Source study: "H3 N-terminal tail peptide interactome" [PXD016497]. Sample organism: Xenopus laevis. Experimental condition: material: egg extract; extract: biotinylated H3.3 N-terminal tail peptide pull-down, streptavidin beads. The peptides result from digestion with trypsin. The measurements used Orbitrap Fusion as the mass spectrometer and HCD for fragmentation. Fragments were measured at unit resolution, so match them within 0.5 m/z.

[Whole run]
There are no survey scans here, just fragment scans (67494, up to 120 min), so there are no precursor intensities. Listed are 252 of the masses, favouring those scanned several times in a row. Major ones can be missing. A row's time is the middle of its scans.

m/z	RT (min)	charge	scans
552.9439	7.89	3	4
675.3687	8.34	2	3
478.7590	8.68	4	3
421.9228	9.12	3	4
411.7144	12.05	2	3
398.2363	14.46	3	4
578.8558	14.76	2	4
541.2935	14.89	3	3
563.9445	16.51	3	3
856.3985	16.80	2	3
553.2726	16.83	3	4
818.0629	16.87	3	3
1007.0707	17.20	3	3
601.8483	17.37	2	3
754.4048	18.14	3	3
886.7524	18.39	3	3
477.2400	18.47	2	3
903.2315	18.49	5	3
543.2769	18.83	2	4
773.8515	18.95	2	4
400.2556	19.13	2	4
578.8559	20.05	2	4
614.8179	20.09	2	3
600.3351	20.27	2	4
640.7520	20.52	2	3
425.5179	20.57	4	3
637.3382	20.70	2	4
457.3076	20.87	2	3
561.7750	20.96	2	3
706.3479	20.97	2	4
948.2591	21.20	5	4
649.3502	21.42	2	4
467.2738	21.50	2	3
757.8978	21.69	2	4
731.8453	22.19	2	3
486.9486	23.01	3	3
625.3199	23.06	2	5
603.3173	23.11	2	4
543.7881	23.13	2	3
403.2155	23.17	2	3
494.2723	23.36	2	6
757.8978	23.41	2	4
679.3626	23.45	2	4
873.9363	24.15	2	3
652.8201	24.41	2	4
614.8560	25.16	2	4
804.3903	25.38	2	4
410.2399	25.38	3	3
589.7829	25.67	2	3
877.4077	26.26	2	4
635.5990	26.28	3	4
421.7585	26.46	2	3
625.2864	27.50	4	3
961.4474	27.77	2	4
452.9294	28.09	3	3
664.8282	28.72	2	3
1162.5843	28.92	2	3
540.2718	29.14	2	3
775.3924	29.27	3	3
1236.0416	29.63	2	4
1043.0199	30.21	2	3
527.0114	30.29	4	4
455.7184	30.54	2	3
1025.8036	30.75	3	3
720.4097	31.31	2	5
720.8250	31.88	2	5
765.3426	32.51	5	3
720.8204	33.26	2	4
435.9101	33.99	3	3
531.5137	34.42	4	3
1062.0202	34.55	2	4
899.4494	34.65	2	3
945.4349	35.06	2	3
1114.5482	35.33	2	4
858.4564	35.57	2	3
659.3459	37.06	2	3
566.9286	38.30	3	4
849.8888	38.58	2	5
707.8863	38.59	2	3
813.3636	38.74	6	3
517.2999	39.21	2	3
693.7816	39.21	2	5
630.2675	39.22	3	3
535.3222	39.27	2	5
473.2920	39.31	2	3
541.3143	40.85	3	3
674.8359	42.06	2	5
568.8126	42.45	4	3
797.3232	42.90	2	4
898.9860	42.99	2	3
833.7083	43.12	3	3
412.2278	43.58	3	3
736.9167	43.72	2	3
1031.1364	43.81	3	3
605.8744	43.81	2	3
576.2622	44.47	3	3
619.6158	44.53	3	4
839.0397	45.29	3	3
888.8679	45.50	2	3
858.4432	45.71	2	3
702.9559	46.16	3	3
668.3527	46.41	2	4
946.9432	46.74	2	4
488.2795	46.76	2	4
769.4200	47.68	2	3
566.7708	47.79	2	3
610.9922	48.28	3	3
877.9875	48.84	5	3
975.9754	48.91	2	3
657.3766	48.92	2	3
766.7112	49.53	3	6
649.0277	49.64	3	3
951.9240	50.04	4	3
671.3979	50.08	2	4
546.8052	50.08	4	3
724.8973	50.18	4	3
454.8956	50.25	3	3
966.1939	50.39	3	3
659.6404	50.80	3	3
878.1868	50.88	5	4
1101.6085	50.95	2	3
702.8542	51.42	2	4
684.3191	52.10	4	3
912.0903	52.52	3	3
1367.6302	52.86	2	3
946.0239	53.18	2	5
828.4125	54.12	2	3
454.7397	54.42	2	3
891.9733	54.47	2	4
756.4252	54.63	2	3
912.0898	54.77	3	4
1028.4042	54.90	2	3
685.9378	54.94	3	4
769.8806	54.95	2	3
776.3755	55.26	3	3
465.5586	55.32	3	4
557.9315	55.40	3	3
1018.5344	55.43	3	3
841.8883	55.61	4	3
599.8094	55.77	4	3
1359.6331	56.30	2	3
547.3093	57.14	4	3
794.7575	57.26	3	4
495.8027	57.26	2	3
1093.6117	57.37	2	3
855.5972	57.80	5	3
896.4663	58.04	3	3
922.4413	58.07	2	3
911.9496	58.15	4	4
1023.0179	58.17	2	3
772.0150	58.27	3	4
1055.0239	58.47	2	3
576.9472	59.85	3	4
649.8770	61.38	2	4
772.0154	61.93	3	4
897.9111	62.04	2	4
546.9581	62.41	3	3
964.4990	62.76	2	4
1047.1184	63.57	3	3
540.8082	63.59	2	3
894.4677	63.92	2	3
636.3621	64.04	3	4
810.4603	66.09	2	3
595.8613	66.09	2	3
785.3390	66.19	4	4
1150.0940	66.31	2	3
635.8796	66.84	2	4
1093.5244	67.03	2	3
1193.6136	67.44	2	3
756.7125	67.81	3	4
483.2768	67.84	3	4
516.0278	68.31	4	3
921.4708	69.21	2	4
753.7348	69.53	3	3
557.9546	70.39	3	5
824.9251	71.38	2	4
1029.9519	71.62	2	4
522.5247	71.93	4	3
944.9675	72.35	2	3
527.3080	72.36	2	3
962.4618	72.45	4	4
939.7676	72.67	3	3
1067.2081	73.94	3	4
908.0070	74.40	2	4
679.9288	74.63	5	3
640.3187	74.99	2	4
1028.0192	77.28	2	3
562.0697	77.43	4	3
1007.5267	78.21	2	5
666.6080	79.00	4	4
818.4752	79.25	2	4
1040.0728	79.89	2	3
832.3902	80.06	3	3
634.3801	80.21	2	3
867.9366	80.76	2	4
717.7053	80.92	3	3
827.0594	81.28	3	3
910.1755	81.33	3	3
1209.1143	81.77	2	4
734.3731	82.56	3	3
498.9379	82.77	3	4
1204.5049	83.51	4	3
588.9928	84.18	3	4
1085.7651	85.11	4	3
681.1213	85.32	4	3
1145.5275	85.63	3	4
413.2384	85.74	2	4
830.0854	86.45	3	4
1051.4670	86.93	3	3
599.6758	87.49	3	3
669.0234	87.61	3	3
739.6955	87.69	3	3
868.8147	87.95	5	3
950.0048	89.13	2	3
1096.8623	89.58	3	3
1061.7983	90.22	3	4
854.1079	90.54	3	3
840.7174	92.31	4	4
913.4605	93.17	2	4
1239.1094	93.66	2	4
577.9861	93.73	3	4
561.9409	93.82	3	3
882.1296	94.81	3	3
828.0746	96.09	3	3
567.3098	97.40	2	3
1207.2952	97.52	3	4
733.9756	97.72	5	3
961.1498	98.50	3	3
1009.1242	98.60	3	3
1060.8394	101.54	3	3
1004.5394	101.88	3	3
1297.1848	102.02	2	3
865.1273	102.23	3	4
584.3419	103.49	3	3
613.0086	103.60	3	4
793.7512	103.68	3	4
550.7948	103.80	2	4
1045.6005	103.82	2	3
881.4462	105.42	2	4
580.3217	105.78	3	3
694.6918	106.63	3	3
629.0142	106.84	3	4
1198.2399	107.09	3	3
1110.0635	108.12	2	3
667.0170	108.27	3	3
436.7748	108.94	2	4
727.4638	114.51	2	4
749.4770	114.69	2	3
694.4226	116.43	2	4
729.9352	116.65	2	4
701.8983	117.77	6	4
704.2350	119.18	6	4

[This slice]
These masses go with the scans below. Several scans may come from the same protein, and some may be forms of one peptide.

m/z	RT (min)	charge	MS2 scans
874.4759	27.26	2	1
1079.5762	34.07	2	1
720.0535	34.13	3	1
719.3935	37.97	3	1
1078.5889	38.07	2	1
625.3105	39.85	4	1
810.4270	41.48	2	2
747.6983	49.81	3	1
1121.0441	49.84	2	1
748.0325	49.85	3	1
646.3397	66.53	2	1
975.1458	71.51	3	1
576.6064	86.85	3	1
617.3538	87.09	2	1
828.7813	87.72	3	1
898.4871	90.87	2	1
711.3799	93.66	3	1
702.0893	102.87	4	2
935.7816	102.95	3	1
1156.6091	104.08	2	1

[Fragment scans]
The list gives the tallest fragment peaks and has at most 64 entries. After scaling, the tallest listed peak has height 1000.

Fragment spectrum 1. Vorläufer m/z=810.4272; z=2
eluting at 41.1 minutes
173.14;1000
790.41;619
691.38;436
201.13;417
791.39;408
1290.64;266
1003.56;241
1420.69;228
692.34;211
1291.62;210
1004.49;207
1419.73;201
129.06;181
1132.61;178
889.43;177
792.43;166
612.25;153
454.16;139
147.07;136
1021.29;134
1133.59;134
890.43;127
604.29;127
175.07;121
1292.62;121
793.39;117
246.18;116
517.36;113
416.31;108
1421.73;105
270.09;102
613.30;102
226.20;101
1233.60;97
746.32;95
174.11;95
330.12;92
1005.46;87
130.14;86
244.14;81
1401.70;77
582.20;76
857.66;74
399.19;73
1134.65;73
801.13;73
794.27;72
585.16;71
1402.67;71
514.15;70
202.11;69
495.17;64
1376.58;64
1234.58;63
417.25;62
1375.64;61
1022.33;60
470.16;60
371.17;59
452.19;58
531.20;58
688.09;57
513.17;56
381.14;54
Sequence: TVEGTENVVSSTGIVK [0.50] / TVEGTENVVSSTGLVK [0.50]
Source protein: Gamma-synuclein (XELAEV_18034947mg, A0A974CET7)
Interpreted peaks, taking the likeliest candidate:
129.06: y_1-H2O
147.07: y_1
173.14: a_2
201.13: b_2
246.18: y_2
330.12: b_3
399.19: y_4-NH3
416.31: y_4
470.16: b_5-H2O
517.36: y_5
604.29: y_6
691.38: y_7
692.34: y_7 isotope
790.41: y_8
791.39: y_8 isotope
889.43: y_9
890.43: y_9 isotope
1003.56: y_10
1132.61: y_11
1133.59: y_11 isotope
1233.60: y_12
1234.58: y_12 isotope
1290.64: y_13
1291.62: y_13 isotope
1401.70: y_14-H2O
1419.73: y_14

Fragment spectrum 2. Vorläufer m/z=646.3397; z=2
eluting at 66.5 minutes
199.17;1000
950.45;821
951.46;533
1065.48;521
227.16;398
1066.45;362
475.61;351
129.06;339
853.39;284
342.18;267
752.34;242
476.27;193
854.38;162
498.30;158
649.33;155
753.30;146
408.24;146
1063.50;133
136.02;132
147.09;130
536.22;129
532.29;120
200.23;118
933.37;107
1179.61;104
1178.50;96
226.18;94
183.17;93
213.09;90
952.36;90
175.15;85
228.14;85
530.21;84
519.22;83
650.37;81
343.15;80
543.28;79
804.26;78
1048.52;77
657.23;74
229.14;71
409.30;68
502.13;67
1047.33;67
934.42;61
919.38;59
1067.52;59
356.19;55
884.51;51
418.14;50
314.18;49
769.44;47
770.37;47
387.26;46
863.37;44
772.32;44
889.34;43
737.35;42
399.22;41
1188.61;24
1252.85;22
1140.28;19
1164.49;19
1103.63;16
Sequence: ILDPTCLQNFK [0.99]
Source protein: Glutathione S-transferase (gstm1.S, Q7SZ23)
Interpreted peaks:
129.06: y_1-H2O
147.09: y_1
199.17: a_2
227.16: b_2
314.18: a_3
342.18: b_3
408.24: y_3
418.14: y_7-H2O^2
475.61: y_8^2
519.22: y_4-NH3
536.22: y_4
649.33: y_5
650.37: y_5 isotope
752.34: y_6
753.30: y_6 isotope
853.39: y_7
854.38: y_7 isotope
884.51: b_8
933.37: y_8-NH3
934.42: y_8-NH3 isotope
950.45: y_8
951.46: y_8 isotope
1048.52: y_9-NH3
1065.48: y_9
1066.45: y_9 isotope
1178.50: y_10

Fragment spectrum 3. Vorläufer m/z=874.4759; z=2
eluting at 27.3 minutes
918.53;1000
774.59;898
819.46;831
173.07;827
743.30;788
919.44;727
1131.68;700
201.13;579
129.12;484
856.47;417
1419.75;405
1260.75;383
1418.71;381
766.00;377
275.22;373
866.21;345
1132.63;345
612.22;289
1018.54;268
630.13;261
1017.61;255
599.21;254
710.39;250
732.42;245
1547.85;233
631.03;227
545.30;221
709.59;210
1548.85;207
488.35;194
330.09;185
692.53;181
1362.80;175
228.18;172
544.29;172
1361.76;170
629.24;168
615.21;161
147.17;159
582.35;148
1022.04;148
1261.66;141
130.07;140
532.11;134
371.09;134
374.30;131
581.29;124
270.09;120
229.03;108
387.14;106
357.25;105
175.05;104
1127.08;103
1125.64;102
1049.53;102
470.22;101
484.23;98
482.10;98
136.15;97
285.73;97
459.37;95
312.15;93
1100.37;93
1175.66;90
Sequence: TVEGTENVVSSTGIVKK [0.50] / TVEGTENVVSSTGLVKK [0.50]
Source protein: Gamma-synuclein (XELAEV_18034947mg, A0A974CET7)
Interpreted peaks, taking the likeliest candidate:
129.12: y_1-H2O
147.17: y_1
173.07: a_2
201.13: b_2
275.22: y_2
312.15: b_3-H2O
330.09: b_3
357.25: y_3-NH3
374.30: y_3
387.14: b_4
470.22: b_5-H2O
488.35: b_5
544.29: y_5
599.21: b_6-H2O
710.39: y_14^2
732.42: y_7
774.59: y_15^2
819.46: y_8
918.53: y_9
919.44: y_9 isotope
1017.61: y_10
1131.68: y_11
1132.63: y_11 isotope
1260.75: y_12
1361.76: y_13
1362.80: y_13 isotope
1418.71: y_14
1419.75: y_14 isotope
1547.85: y_15
1548.85: y_15 isotope

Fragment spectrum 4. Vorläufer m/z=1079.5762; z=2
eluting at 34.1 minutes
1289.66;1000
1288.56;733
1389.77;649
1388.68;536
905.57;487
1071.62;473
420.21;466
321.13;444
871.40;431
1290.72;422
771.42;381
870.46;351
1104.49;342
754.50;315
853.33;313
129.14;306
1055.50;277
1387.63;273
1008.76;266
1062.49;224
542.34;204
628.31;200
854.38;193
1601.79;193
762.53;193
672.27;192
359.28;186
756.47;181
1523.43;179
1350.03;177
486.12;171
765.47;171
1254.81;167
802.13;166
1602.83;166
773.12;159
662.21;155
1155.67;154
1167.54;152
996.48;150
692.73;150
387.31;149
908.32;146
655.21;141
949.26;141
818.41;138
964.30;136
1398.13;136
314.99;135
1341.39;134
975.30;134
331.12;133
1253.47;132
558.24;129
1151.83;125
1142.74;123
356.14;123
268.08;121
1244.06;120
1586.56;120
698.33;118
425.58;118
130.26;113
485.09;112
Sequence: TKEQANVVGGAVVSGVNQVSSK [0.99]
Source protein: a variant or close relative of Gamma-synuclein (XELAEV_18034947mg, A0A974CET7)
Interpreted peaks:
129.14: y_1-H2O
321.13: y_3
331.12: a_3
359.28: b_3
420.21: y_4
558.24: b_5
655.21: b_6-NH3
662.21: y_6
672.27: b_6
771.42: b_7
818.41: y_8
853.33: b_8-NH3
854.38: b_8-NH3 isotope
870.46: b_8
905.57: y_9
1055.50: b_11
1288.56: y_14
1387.63: y_15

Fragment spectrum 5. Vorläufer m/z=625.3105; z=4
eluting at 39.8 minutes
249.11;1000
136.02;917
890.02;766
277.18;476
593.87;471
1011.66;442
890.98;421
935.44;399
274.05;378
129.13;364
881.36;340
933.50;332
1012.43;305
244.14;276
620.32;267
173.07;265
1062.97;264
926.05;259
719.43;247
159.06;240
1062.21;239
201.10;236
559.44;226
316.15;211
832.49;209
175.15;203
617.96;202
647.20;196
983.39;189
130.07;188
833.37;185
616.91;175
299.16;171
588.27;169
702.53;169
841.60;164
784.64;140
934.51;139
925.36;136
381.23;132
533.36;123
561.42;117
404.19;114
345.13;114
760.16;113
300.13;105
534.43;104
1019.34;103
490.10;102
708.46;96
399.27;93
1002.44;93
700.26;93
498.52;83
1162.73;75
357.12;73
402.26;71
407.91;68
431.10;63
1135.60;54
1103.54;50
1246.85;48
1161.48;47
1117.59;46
Sequence: LYVTGDAPNYDKSQWLNEKEK [0.99]
Source protein: Glutathione S-transferase (gstm1.S, Q7SZ23)
Interpreted peaks:
129.13: y_1-H2O
136.02: Y immonium
159.06: W immonium
249.11: a_2
277.18: b_2
404.19: y_3
533.36: y_4
561.42: y_13^3
593.87: y_14^3
647.20: y_5
708.46: y_18^3
784.64: y_12^2
832.49: y_13-H2O^2
841.60: y_13^2
890.02: y_14^2
925.36: y_15^2
983.39: b_17^2 or y_16^2
1011.66: y_17^2
1062.21: y_18^2
1161.48: y_9

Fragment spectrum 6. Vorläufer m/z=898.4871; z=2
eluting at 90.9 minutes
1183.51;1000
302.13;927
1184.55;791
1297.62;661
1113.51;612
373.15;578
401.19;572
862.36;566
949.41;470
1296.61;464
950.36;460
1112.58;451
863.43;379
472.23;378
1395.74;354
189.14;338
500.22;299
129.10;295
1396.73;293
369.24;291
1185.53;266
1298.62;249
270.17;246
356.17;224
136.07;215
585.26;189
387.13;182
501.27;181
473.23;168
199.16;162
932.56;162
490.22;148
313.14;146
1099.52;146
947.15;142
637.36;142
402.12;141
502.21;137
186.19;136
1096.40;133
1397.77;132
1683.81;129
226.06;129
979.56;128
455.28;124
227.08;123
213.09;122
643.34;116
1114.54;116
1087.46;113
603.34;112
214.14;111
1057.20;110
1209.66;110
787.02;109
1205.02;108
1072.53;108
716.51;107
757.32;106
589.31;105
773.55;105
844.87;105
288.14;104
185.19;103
Sequence: MGLVVIAYSPQFETLK [0.99]
Source protein: Glutathione S-transferase (gstm1.S, Q7SZ23)
Interpreted peaks:
129.10: y_1-H2O
136.07: Y immonium
189.14: b_2
302.13: b_3
373.15: a_4
401.19: b_4
402.12: b_4 isotope
472.23: a_5 or y_4-H2O
490.22: y_4
500.22: b_5
585.26: a_6
637.36: y_5
862.36: y_7
863.43: y_7 isotope
949.41: y_8
1112.58: y_9
1183.51: y_10
1184.55: y_10 isotope
1296.61: y_11
1395.74: y_12
1396.73: y_12 isotope

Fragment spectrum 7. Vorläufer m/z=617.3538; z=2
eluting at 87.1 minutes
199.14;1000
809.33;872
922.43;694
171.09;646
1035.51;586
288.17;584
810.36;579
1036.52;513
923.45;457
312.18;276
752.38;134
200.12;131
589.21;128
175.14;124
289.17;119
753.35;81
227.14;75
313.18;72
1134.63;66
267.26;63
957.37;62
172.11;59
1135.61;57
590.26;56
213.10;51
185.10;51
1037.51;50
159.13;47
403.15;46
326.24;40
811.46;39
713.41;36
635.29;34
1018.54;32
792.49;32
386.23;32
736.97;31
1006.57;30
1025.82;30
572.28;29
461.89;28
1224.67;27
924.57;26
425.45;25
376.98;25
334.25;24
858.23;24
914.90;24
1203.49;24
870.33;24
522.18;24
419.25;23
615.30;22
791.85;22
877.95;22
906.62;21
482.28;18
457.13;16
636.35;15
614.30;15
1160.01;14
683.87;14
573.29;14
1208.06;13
Sequence: VVILGYWDIR [0.99]
Source protein: Glutathione S-transferase (gstm1.S, Q7SZ23)
Interpreted peaks:
159.13: W immonium
171.09: a_2
175.14: y_1
199.14: b_2
288.17: y_2
312.18: b_3
386.23: y_3-NH3
403.15: y_3
461.89: y_7^2
482.28: b_5
572.28: y_4-NH3
573.29: y_4-NH3 isotope
589.21: y_4
590.26: y_4 isotope
752.38: y_5
753.35: y_5 isotope
809.33: y_6
810.36: y_6 isotope
922.43: y_7
923.45: y_7 isotope
1018.54: y_8-NH3
1035.51: y_8
1134.63: y_9
1135.61: y_9 isotope

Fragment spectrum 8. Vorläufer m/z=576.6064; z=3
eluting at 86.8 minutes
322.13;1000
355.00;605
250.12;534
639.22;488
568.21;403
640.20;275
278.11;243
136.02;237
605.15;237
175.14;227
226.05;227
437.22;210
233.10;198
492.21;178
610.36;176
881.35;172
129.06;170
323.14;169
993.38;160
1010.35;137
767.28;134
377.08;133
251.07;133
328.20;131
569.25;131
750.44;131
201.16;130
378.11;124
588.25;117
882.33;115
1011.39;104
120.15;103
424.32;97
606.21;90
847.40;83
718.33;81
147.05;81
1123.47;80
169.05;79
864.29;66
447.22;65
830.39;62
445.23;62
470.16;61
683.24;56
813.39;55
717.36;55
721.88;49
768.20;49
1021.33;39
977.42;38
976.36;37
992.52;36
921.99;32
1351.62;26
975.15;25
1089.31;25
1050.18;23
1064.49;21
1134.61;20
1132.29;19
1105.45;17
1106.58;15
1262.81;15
Sequence: NYVDLIENQAMDFR [0.99]
Source protein: Glutathione S-transferase (gstm1.S, Q7SZ23)
Interpreted peaks:
120.15: F immonium
136.02: Y immonium
175.14: y_1
250.12: a_2
278.11: b_2
322.13: y_2
377.08: b_3
424.32: b_7^2
437.22: y_3
492.21: b_4
568.21: y_4
569.25: y_4 isotope
588.25: b_5-NH3
605.15: b_5
606.21: b_5 isotope
639.22: y_5
718.33: b_6
767.28: y_6
768.20: y_6 isotope
830.39: b_7-NH3
847.40: b_7
864.29: y_7-NH3
881.35: y_7
882.33: y_7 isotope
993.38: y_8-NH3
1010.35: y_8
1011.39: y_8 isotope
1105.45: y_9-H2O
1123.47: y_9
1351.62: y_11

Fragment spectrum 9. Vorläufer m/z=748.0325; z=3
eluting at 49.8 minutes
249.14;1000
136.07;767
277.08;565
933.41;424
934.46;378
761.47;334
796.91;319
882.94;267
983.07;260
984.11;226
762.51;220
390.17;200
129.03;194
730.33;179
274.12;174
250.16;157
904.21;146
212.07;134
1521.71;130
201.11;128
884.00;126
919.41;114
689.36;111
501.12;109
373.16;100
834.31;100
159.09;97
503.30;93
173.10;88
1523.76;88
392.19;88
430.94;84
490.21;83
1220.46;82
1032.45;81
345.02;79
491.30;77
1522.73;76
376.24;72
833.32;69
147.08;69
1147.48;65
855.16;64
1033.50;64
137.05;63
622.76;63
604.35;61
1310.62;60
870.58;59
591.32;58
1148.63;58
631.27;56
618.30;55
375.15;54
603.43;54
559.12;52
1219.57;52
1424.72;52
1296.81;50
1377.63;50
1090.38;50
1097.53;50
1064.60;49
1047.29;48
Sequence: LYVTGDAPNYDKSQWLNEK isolated at M+1 [0.99]
Source protein: Glutathione S-transferase (gstm1.S, Q7SZ23)
Interpreted peaks:
129.03: y_1-H2O
136.07: Y immonium
147.08: y_1
159.09: W immonium
249.14: a_2
277.08: b_2
373.16: y_3-NH3
376.24: b_3
390.17: y_3
503.30: y_4
622.76: y_16^3
631.27: b_6-H2O
689.36: y_5
761.47: y_12^2
796.91: y_13^2
882.94: y_15^2
933.41: y_16^2
983.07: y_17^2
1032.45: y_8
1033.50: y_8 isotope
1064.60: y_18^2
1147.48: y_9
1148.63: y_9 isotope
1310.62: y_10
1521.71: y_12
1522.73: y_12 isotope

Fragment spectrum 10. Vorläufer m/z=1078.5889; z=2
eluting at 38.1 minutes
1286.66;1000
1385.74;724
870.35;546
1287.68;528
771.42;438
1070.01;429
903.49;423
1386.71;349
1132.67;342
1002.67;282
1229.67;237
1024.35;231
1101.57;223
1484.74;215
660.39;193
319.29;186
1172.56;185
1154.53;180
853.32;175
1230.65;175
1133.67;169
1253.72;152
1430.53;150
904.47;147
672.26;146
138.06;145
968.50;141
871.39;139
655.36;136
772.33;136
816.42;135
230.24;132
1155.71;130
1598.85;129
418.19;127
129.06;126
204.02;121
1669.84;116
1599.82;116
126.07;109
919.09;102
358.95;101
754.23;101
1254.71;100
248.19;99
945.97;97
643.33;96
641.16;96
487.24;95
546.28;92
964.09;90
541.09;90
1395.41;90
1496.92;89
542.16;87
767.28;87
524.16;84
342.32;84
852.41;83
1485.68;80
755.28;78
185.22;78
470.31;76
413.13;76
Sequence: TKEQANVVGGAVVSGVNQVATK [0.99]
Source protein: Gamma-synuclein (XELAEV_18034947mg, A0A974CET7)
Interpreted peaks:
129.06: y_1-H2O
230.24: b_2
248.19: y_2
319.29: y_3
342.32: b_3-NH3
358.95: b_3
418.19: y_4
470.31: b_4-NH3
487.24: b_4
541.09: b_5-NH3
546.28: y_5
643.33: y_6-NH3
655.36: b_6-NH3
660.39: y_6
672.26: b_6
754.23: b_7-NH3
771.42: b_7
772.33: b_7 isotope
816.42: y_8
852.41: b_8-H2O
853.32: b_8-NH3
870.35: b_8
871.39: b_8 isotope
903.49: y_9
904.47: y_9 isotope
964.09: y_20^2
1002.67: y_10
1070.01: p-H2O^2
1101.57: y_11
1154.53: b_12
1155.71: b_12 isotope
1172.56: y_12
1229.67: y_13
1230.65: y_13 isotope
1253.72: b_13
1254.71: b_13 isotope
1286.66: y_14
1287.68: y_14 isotope
1385.74: y_15
1386.71: y_15 isotope
1484.74: y_16
1485.68: y_16 isotope
1496.92: b_16
1598.85: y_17
1599.82: y_17 isotope
1669.84: y_18

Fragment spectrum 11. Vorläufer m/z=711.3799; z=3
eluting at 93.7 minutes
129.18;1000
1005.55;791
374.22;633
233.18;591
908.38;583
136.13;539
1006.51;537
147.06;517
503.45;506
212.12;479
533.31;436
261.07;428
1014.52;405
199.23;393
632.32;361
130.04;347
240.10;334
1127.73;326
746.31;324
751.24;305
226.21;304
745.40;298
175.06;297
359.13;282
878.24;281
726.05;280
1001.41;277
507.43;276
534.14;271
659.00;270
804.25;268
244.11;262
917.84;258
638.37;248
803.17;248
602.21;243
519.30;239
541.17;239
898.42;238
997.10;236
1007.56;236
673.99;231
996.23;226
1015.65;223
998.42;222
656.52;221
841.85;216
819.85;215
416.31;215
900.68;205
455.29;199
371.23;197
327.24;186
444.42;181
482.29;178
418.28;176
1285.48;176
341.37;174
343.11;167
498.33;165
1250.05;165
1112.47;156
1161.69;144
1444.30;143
Sequence: EKLGLDFPNLPYLVDGDVK [0.98]
Source protein: Glutathione S-transferase (gstm1.S, Q7SZ23)
Interpreted peaks:
129.18: y_1-H2O
136.13: Y immonium
147.06: y_1
240.10: b_2-H2O
343.11: y_3-H2O or a_3
371.23: b_3
418.28: y_4
503.45: y_9^2
533.31: y_5
632.32: y_6
638.37: b_6-H2O
656.52: y_12-H2O^2 or b_6
745.40: y_7
751.24: b_13^2
908.38: y_8
1005.55: y_9
1006.51: y_9 isotope
1014.52: b_9
1015.65: b_9 isotope
1127.73: b_10

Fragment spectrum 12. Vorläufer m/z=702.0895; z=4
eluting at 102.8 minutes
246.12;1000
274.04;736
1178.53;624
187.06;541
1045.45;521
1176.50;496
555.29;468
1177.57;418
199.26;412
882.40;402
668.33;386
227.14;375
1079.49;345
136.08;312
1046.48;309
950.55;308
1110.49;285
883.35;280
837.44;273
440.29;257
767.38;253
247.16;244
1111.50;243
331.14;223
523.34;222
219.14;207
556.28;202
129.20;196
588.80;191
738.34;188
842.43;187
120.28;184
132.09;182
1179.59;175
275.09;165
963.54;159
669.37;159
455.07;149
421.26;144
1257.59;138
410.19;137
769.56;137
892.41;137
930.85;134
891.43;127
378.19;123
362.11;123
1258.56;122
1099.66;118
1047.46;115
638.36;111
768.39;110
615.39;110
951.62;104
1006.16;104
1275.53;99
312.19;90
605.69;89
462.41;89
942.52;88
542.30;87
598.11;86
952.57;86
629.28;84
Sequence: SWFAGDKITYVDFVMYDVLDQHR [0.99]
Source protein: Glutathione S-transferase (gstm1.S, Q7SZ23)
Interpreted peaks:
136.08: Y immonium
246.12: a_2
274.04: b_2
312.19: y_2
421.26: b_3
440.29: y_3
523.34: y_8^2
555.29: y_4
556.28: y_4 isotope
588.80: y_9^2
638.36: y_10^2
668.33: y_5
669.37: y_5 isotope
767.38: y_6
768.39: y_6 isotope
769.56: y_12^2
882.40: y_7
883.35: y_7 isotope
891.43: y_14-H2O^2
1045.45: y_8
1046.48: y_8 isotope
1176.50: y_9
1177.57: y_9 isotope
1257.59: y_10-H2O or y_21-H2O^2
1275.53: y_10

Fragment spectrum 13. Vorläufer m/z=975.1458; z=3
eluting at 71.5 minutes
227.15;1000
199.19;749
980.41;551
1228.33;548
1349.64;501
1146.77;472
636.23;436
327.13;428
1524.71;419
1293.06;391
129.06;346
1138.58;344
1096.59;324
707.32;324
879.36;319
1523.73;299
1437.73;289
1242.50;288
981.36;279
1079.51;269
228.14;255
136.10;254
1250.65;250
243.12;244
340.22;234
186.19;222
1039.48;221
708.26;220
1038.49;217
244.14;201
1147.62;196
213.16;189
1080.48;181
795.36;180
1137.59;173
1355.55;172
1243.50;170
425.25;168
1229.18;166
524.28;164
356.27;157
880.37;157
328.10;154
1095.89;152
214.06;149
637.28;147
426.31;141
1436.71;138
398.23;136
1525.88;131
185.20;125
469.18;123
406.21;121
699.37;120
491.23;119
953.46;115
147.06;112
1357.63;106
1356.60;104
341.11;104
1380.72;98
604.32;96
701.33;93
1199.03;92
Sequence: LLLEYTGTQYEEKLYVTGDAPNYDK [0.99]
Source protein: Glutathione S-transferase (gstm1.S, Q7SZ23)
Interpreted peaks:
129.06: y_1-H2O
136.10: Y immonium
147.06: y_1
199.19: a_2
213.16: y_3^2
227.15: b_2
340.22: b_3
425.25: y_3
469.18: b_4
604.32: a_5
636.23: y_5
637.28: y_5 isotope
707.32: y_6
879.36: y_8
880.37: y_8 isotope
980.41: y_9
981.36: y_9 isotope
1079.51: y_10
1080.48: y_10 isotope
1095.89: y_19^2
1137.59: y_20-H2O^2
1146.77: y_20^2
1228.33: y_21^2
1242.50: y_11
1243.50: y_11 isotope
1293.06: y_22^2
1355.55: y_12
1356.60: y_12 isotope

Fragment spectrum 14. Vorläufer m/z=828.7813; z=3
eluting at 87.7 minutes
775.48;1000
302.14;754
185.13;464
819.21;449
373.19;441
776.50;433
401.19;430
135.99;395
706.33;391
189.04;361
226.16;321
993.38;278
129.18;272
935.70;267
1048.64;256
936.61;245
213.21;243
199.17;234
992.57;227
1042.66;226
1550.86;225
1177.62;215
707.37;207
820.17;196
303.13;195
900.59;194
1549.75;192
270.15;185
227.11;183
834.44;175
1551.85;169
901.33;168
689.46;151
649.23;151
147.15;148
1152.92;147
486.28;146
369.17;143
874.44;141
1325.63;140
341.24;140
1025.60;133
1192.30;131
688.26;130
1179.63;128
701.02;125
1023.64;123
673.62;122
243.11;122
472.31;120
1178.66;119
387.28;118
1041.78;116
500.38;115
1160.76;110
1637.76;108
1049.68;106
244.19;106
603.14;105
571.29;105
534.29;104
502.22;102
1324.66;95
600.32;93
Sequence: MGLVVIAYSPQFETLKGPYLEK isolated at M+1 [0.99]
Source protein: Glutathione S-transferase (gstm1.S, Q7SZ23)
Interpreted peaks:
135.99: Y immonium
147.15: y_1
189.04: b_2
302.14: b_3
373.19: a_4
401.19: b_4
472.31: a_5
500.38: b_5
534.29: y_4-H2O
571.29: b_11-H2O^2
649.23: y_5
688.26: y_6-H2O
706.33: y_6
707.37: y_6 isotope
775.48: y_13^2
819.21: y_14^2
834.44: y_7
900.59: y_15^2
992.57: y_17^2
1048.64: y_9
1049.68: y_9 isotope
1177.62: y_10
1178.66: y_10 isotope
1324.66: y_11
1549.75: y_13
1550.86: y_13 isotope

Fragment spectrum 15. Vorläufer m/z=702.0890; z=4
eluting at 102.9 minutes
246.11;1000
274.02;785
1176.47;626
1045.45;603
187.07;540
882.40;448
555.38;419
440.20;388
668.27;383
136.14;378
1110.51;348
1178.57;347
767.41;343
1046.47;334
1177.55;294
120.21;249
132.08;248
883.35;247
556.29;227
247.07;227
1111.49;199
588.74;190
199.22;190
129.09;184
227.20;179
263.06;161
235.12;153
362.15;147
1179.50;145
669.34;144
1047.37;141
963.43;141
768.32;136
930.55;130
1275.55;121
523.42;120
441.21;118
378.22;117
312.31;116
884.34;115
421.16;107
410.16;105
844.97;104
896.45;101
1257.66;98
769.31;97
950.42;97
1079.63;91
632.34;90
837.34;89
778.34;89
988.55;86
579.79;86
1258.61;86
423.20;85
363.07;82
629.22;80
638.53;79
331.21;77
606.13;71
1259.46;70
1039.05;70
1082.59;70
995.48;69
Same precursor as scan 12 and at about the same time. Shared peaks include that scan's y_6, y_7, y_8, y_8^2, y_9, y_9^2, y_10 and y_10^2.
Sequence: SWFAGDKITYVDFVMYDVLDQHR [0.99]
Source protein: Glutathione S-transferase (gstm1.S, Q7SZ23)
Interpreted peaks:
136.14: Y immonium
246.11: a_2
274.02: b_2
421.16: b_3
423.20: y_3-NH3
440.20: y_3
441.21: y_3 isotope
523.42: y_8^2
555.38: y_4
588.74: y_9^2
638.53: y_10^2
668.27: y_5
669.34: y_5 isotope
767.41: y_6
768.32: y_6 isotope
844.97: y_21^3
882.40: y_7
883.35: y_7 isotope
1045.45: y_8
1046.47: y_8 isotope
1176.47: y_9
1177.55: y_9 isotope
1257.66: y_21-H2O^2 or y_10-H2O
1275.55: y_10

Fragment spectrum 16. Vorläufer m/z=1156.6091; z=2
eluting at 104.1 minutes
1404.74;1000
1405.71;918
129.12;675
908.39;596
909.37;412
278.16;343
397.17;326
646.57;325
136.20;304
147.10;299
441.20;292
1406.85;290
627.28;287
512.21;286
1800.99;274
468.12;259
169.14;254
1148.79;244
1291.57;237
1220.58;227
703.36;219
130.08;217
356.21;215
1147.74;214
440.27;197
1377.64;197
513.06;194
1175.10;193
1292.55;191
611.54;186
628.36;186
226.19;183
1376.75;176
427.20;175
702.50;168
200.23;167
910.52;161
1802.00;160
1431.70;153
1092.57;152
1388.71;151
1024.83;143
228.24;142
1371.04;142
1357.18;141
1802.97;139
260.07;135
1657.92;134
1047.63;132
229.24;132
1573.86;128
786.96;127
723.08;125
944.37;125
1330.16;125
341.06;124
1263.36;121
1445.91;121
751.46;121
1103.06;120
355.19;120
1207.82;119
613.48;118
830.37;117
Sequence: NLQAFLTRFEALPAIDAYMK [0.99]
Source protein: Glutathione S-transferase (gstm1.S, Q7SZ23)
Interpreted peaks:
129.12: y_1-H2O
136.20: Y immonium
147.10: y_1
200.23: a_2
228.24: b_2
260.07: y_2-H2O
278.16: y_2
356.21: b_3
427.20: b_4
441.20: y_3
512.21: y_4
611.54: y_11^2
627.28: y_5
646.57: b_11^2
751.46: b_13^2
786.96: b_14^2
908.39: y_8
909.37: y_8 isotope
944.37: b_8
1092.57: y_10
1147.74: p-H2O^2
1220.58: b_10
1291.57: b_11
1292.55: b_11 isotope
1376.75: a_12
1404.74: b_12
1405.71: b_12 isotope
1657.92: a_15
1800.99: b_16
1802.00: b_16 isotope

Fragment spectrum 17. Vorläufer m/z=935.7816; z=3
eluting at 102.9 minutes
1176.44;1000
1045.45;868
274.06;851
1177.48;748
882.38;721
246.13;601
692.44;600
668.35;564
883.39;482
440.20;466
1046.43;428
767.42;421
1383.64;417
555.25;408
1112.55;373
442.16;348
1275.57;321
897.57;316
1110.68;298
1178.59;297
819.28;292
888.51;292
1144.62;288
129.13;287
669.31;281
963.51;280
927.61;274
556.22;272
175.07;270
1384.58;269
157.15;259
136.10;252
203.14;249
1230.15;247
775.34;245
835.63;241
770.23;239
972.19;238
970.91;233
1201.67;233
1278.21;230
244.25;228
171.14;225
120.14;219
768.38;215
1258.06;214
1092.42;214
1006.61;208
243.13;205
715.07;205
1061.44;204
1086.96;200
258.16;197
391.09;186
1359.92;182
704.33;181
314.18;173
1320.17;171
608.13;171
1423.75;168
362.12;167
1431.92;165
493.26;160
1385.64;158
Same neutral mass as scan 15, at another charge and at about the same time. The peaks in common include scan 15's y_3, y_4, y_5, y_6, y_7, y_8, y_9 and y_10.
Sequence: SWFAGDKITYVDFVMYDVLDQHR [0.99]
Source protein: Glutathione S-transferase (gstm1.S, Q7SZ23)
Interpreted peaks:
120.14: F immonium
136.10: Y immonium
175.07: y_1
246.13: a_2
274.06: b_2
440.20: y_3
442.16: y_7^2
555.25: y_4
668.35: y_5
669.31: y_5 isotope
692.44: b_12^2
767.42: y_6
768.38: y_6 isotope
775.34: b_7-NH3
819.28: y_13^2
882.38: y_7
883.39: y_7 isotope
1045.45: y_8
1046.43: y_8 isotope
1176.44: y_9
1177.48: y_9 isotope
1275.57: y_10
1359.92: y_22^2
1383.64: b_12
1384.58: b_12 isotope

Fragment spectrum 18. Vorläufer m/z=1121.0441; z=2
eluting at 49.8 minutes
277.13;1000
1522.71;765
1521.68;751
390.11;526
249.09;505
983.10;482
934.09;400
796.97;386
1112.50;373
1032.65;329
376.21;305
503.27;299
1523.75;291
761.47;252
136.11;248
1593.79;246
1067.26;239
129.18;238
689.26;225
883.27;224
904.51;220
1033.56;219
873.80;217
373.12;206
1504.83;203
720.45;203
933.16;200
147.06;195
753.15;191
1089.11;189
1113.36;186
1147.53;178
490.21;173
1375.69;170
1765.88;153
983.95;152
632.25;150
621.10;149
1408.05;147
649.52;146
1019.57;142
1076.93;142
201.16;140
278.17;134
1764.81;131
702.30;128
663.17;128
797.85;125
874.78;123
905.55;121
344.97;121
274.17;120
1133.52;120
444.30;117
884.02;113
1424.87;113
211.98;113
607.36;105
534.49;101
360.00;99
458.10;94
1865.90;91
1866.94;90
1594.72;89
Against scan 5, this peptide measures about 257.14 Da lighter. Recurring here: that scan's b_2. Moved by the same mass, divided by the ion's charge: scan 5's y_3 to 147.06 (y_1 here), y_5 to 390.11 (y_3 here), y_9 to 904.51 (y_7 here), y_14^2 to 761.47 (y_12^2 here), y_15^2 to 796.97 (y_13^2 here).
Sequence: LYVTGDAPNYDKSQWLNEK [0.99]
Source protein: Glutathione S-transferase (gstm1.S, Q7SZ23)
Interpreted peaks:
129.18: y_1-H2O
136.11: Y immonium
147.06: y_1
249.09: a_2
277.13: b_2
373.12: y_3-NH3
376.21: b_3
390.11: y_3
503.27: y_4
534.49: b_5
649.52: b_6
689.26: y_5
702.30: b_7-H2O
720.45: b_7
761.47: y_12^2
796.97: y_13^2
883.27: y_15^2
904.51: y_7
905.55: y_7 isotope
983.10: y_17^2
1032.65: y_8
1033.56: y_8 isotope
1112.50: p-H2O^2
1147.53: y_9
1424.87: y_11 or b_13
1521.68: y_12
1522.71: y_12 isotope
1764.81: y_15
1765.88: y_15 isotope
1865.90: y_16
1866.94: y_16 isotope

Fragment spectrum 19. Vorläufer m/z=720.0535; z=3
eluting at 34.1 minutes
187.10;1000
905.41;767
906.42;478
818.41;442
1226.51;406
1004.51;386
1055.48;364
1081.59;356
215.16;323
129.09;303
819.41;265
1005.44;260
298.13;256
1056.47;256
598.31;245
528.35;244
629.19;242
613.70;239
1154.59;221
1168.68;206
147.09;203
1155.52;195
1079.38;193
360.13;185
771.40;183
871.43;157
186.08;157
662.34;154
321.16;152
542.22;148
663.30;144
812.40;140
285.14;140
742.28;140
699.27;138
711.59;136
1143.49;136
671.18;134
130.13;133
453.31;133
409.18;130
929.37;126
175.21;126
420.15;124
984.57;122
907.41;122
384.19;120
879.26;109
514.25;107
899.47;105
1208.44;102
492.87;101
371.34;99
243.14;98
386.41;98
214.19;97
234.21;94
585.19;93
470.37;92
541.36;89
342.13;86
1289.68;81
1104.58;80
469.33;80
Same neutral mass as scan 4, at another charge and at about the same time. The peaks in common include that scan's b_7, b_11, y_3, y_4, y_6, y_8 and y_9.
Sequence: TKEQANVVGGAVVSGVNQVSSK [0.99]
Source protein: a variant or close relative of Gamma-synuclein (XELAEV_18034947mg, A0A974CET7)
Interpreted peaks:
129.09: y_1-H2O
147.09: y_1
234.21: y_2
321.16: y_3
342.13: b_3-NH3
386.41: b_7^2
420.15: y_4
453.31: y_9^2
492.87: b_10^2
528.35: b_11^2
662.34: y_6
671.18: b_14^2
699.27: b_15^2
771.40: b_7
818.41: y_8
819.41: y_8 isotope
899.47: a_9
905.41: y_9
906.42: y_9 isotope
984.57: b_10
1004.51: y_10
1005.44: y_10 isotope
1055.48: b_11
1056.47: b_11 isotope
1154.59: b_12
1155.52: b_12 isotope

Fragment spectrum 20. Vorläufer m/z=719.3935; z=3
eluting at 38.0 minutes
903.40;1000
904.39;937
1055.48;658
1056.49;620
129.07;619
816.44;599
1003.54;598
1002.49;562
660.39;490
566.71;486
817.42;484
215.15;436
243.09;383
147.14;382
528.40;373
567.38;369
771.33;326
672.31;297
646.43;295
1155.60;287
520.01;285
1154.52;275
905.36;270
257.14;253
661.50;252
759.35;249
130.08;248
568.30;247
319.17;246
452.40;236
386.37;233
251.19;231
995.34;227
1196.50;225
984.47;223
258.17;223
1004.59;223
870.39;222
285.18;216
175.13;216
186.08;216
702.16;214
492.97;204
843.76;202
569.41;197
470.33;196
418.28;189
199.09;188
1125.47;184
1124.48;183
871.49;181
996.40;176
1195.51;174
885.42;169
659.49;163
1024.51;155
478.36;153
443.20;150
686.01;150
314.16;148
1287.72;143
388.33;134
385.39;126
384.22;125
The same neutral mass as scan 10, at another charge and at about the same time. Shared peaks include that scan's b_8, b_12, y_3, y_4, y_6, y_8, y_9 and y_10.
Sequence: TKEQANVVGGAVVSGVNQVATK [0.99]
Source protein: Gamma-synuclein (XELAEV_18034947mg, A0A974CET7)
Interpreted peaks:
129.07: y_1-H2O
147.14: y_1
319.17: y_3
386.37: b_7^2
418.28: y_4
452.40: y_9^2
528.40: b_11^2
660.39: y_6
661.50: y_6 isotope
672.31: b_6
759.35: y_7
771.33: b_7
816.44: y_8
870.39: b_8
885.42: y_9-H2O
903.40: y_9
984.47: b_10
1002.49: y_10
1055.48: b_11
1154.52: b_12
1155.60: y_12-NH3

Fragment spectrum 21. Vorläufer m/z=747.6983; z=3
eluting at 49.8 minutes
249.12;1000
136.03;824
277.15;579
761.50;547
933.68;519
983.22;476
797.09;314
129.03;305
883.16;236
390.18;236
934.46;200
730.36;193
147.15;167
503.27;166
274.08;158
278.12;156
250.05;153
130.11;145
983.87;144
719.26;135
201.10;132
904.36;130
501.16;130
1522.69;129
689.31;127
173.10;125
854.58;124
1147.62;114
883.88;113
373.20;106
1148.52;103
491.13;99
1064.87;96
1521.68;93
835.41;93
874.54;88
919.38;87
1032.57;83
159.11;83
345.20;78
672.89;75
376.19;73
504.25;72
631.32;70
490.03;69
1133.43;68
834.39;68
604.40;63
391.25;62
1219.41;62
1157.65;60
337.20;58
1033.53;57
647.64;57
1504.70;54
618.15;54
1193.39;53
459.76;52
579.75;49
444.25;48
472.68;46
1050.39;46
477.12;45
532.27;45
Same neutral mass as scan 18, in a different charge state and at about the same time. Shared peaks include that scan's y_7, y_8, y_9, y_12, y_12^2, y_13^2, y_15^2 and y_17^2.
Sequence: LYVTGDAPNYDKSQWLNEK [0.99]
Source protein: Glutathione S-transferase (gstm1.S, Q7SZ23)
Interpreted peaks:
129.03: y_1-H2O
136.03: Y immonium
147.15: y_1
159.11: W immonium
249.12: a_2
277.15: b_2
345.20: y_5^2
373.20: y_3-NH3
376.19: b_3
390.18: y_3
391.25: y_3 isotope
477.12: b_4
503.27: y_4
504.25: y_4 isotope
631.32: b_6-H2O
689.31: y_5
761.50: y_12^2
797.09: y_13^2
854.58: y_14^2
883.16: y_15^2
904.36: y_7
933.68: y_16^2
983.22: y_17^2
983.87: b_17^2
1032.57: y_8
1033.53: y_8 isotope
1064.87: y_18^2
1147.62: y_9
1148.52: y_9 isotope
1504.70: y_12-NH3
1521.68: y_12

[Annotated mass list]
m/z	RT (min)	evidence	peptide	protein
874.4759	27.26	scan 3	TVEGTENVVSSTGIVKK (I or L uncertain)	Gamma-synuclein (A0A974CET7)
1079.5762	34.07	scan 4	TKEQANVVGGAVVSGVNQVSSK	a variant or close relative of Gamma-synuclein (A0A974CET7)
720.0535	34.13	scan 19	TKEQANVVGGAVVSGVNQVSSK	a variant or close relative of Gamma-synuclein (A0A974CET7)
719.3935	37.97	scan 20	TKEQANVVGGAVVSGVNQVATK	Gamma-synuclein (A0A974CET7)
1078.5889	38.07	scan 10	TKEQANVVGGAVVSGVNQVATK	Gamma-synuclein (A0A974CET7)
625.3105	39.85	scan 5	LYVTGDAPNYDKSQWLNEKEK	gstm1.S
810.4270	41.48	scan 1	TVEGTENVVSSTGIVK (I or L uncertain)	Gamma-synuclein (A0A974CET7)
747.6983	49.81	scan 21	LYVTGDAPNYDKSQWLNEK	gstm1.S
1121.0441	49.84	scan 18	LYVTGDAPNYDKSQWLNEK	gstm1.S
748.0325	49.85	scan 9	LYVTGDAPNYDKSQWLNEK isolated at M+1	gstm1.S
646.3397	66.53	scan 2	ILDPTCLQNFK	gstm1.S
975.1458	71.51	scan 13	LLLEYTGTQYEEKLYVTGDAPNYDK	gstm1.S
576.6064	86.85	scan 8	NYVDLIENQAMDFR	gstm1.S
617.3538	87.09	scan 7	VVILGYWDIR	gstm1.S
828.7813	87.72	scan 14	MGLVVIAYSPQFETLKGPYLEK isolated at M+1	gstm1.S
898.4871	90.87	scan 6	MGLVVIAYSPQFETLK	gstm1.S
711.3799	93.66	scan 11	EKLGLDFPNLPYLVDGDVK	gstm1.S
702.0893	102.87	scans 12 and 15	SWFAGDKITYVDFVMYDVLDQHR	gstm1.S
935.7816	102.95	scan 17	SWFAGDKITYVDFVMYDVLDQHR	gstm1.S
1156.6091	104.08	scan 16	NLQAFLTRFEALPAIDAYMK	gstm1.S

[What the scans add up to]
- Scans 1, 3, 4, 10, 19 and 20: 4 peptides of Gamma-synuclein (XELAEV_18034947mg, A0A974CET7) or of its close relatives.
- Scans 2, 5, 6, 7, 8, 9, 11, 12, 13, 14, 15, 16, 17, 18 and 21: 11 peptides of Glutathione S-transferase (gstm1.S, Q7SZ23). These scans cover residues 2-11, 19-69, 95-130 and 146-199 of its 219 residues.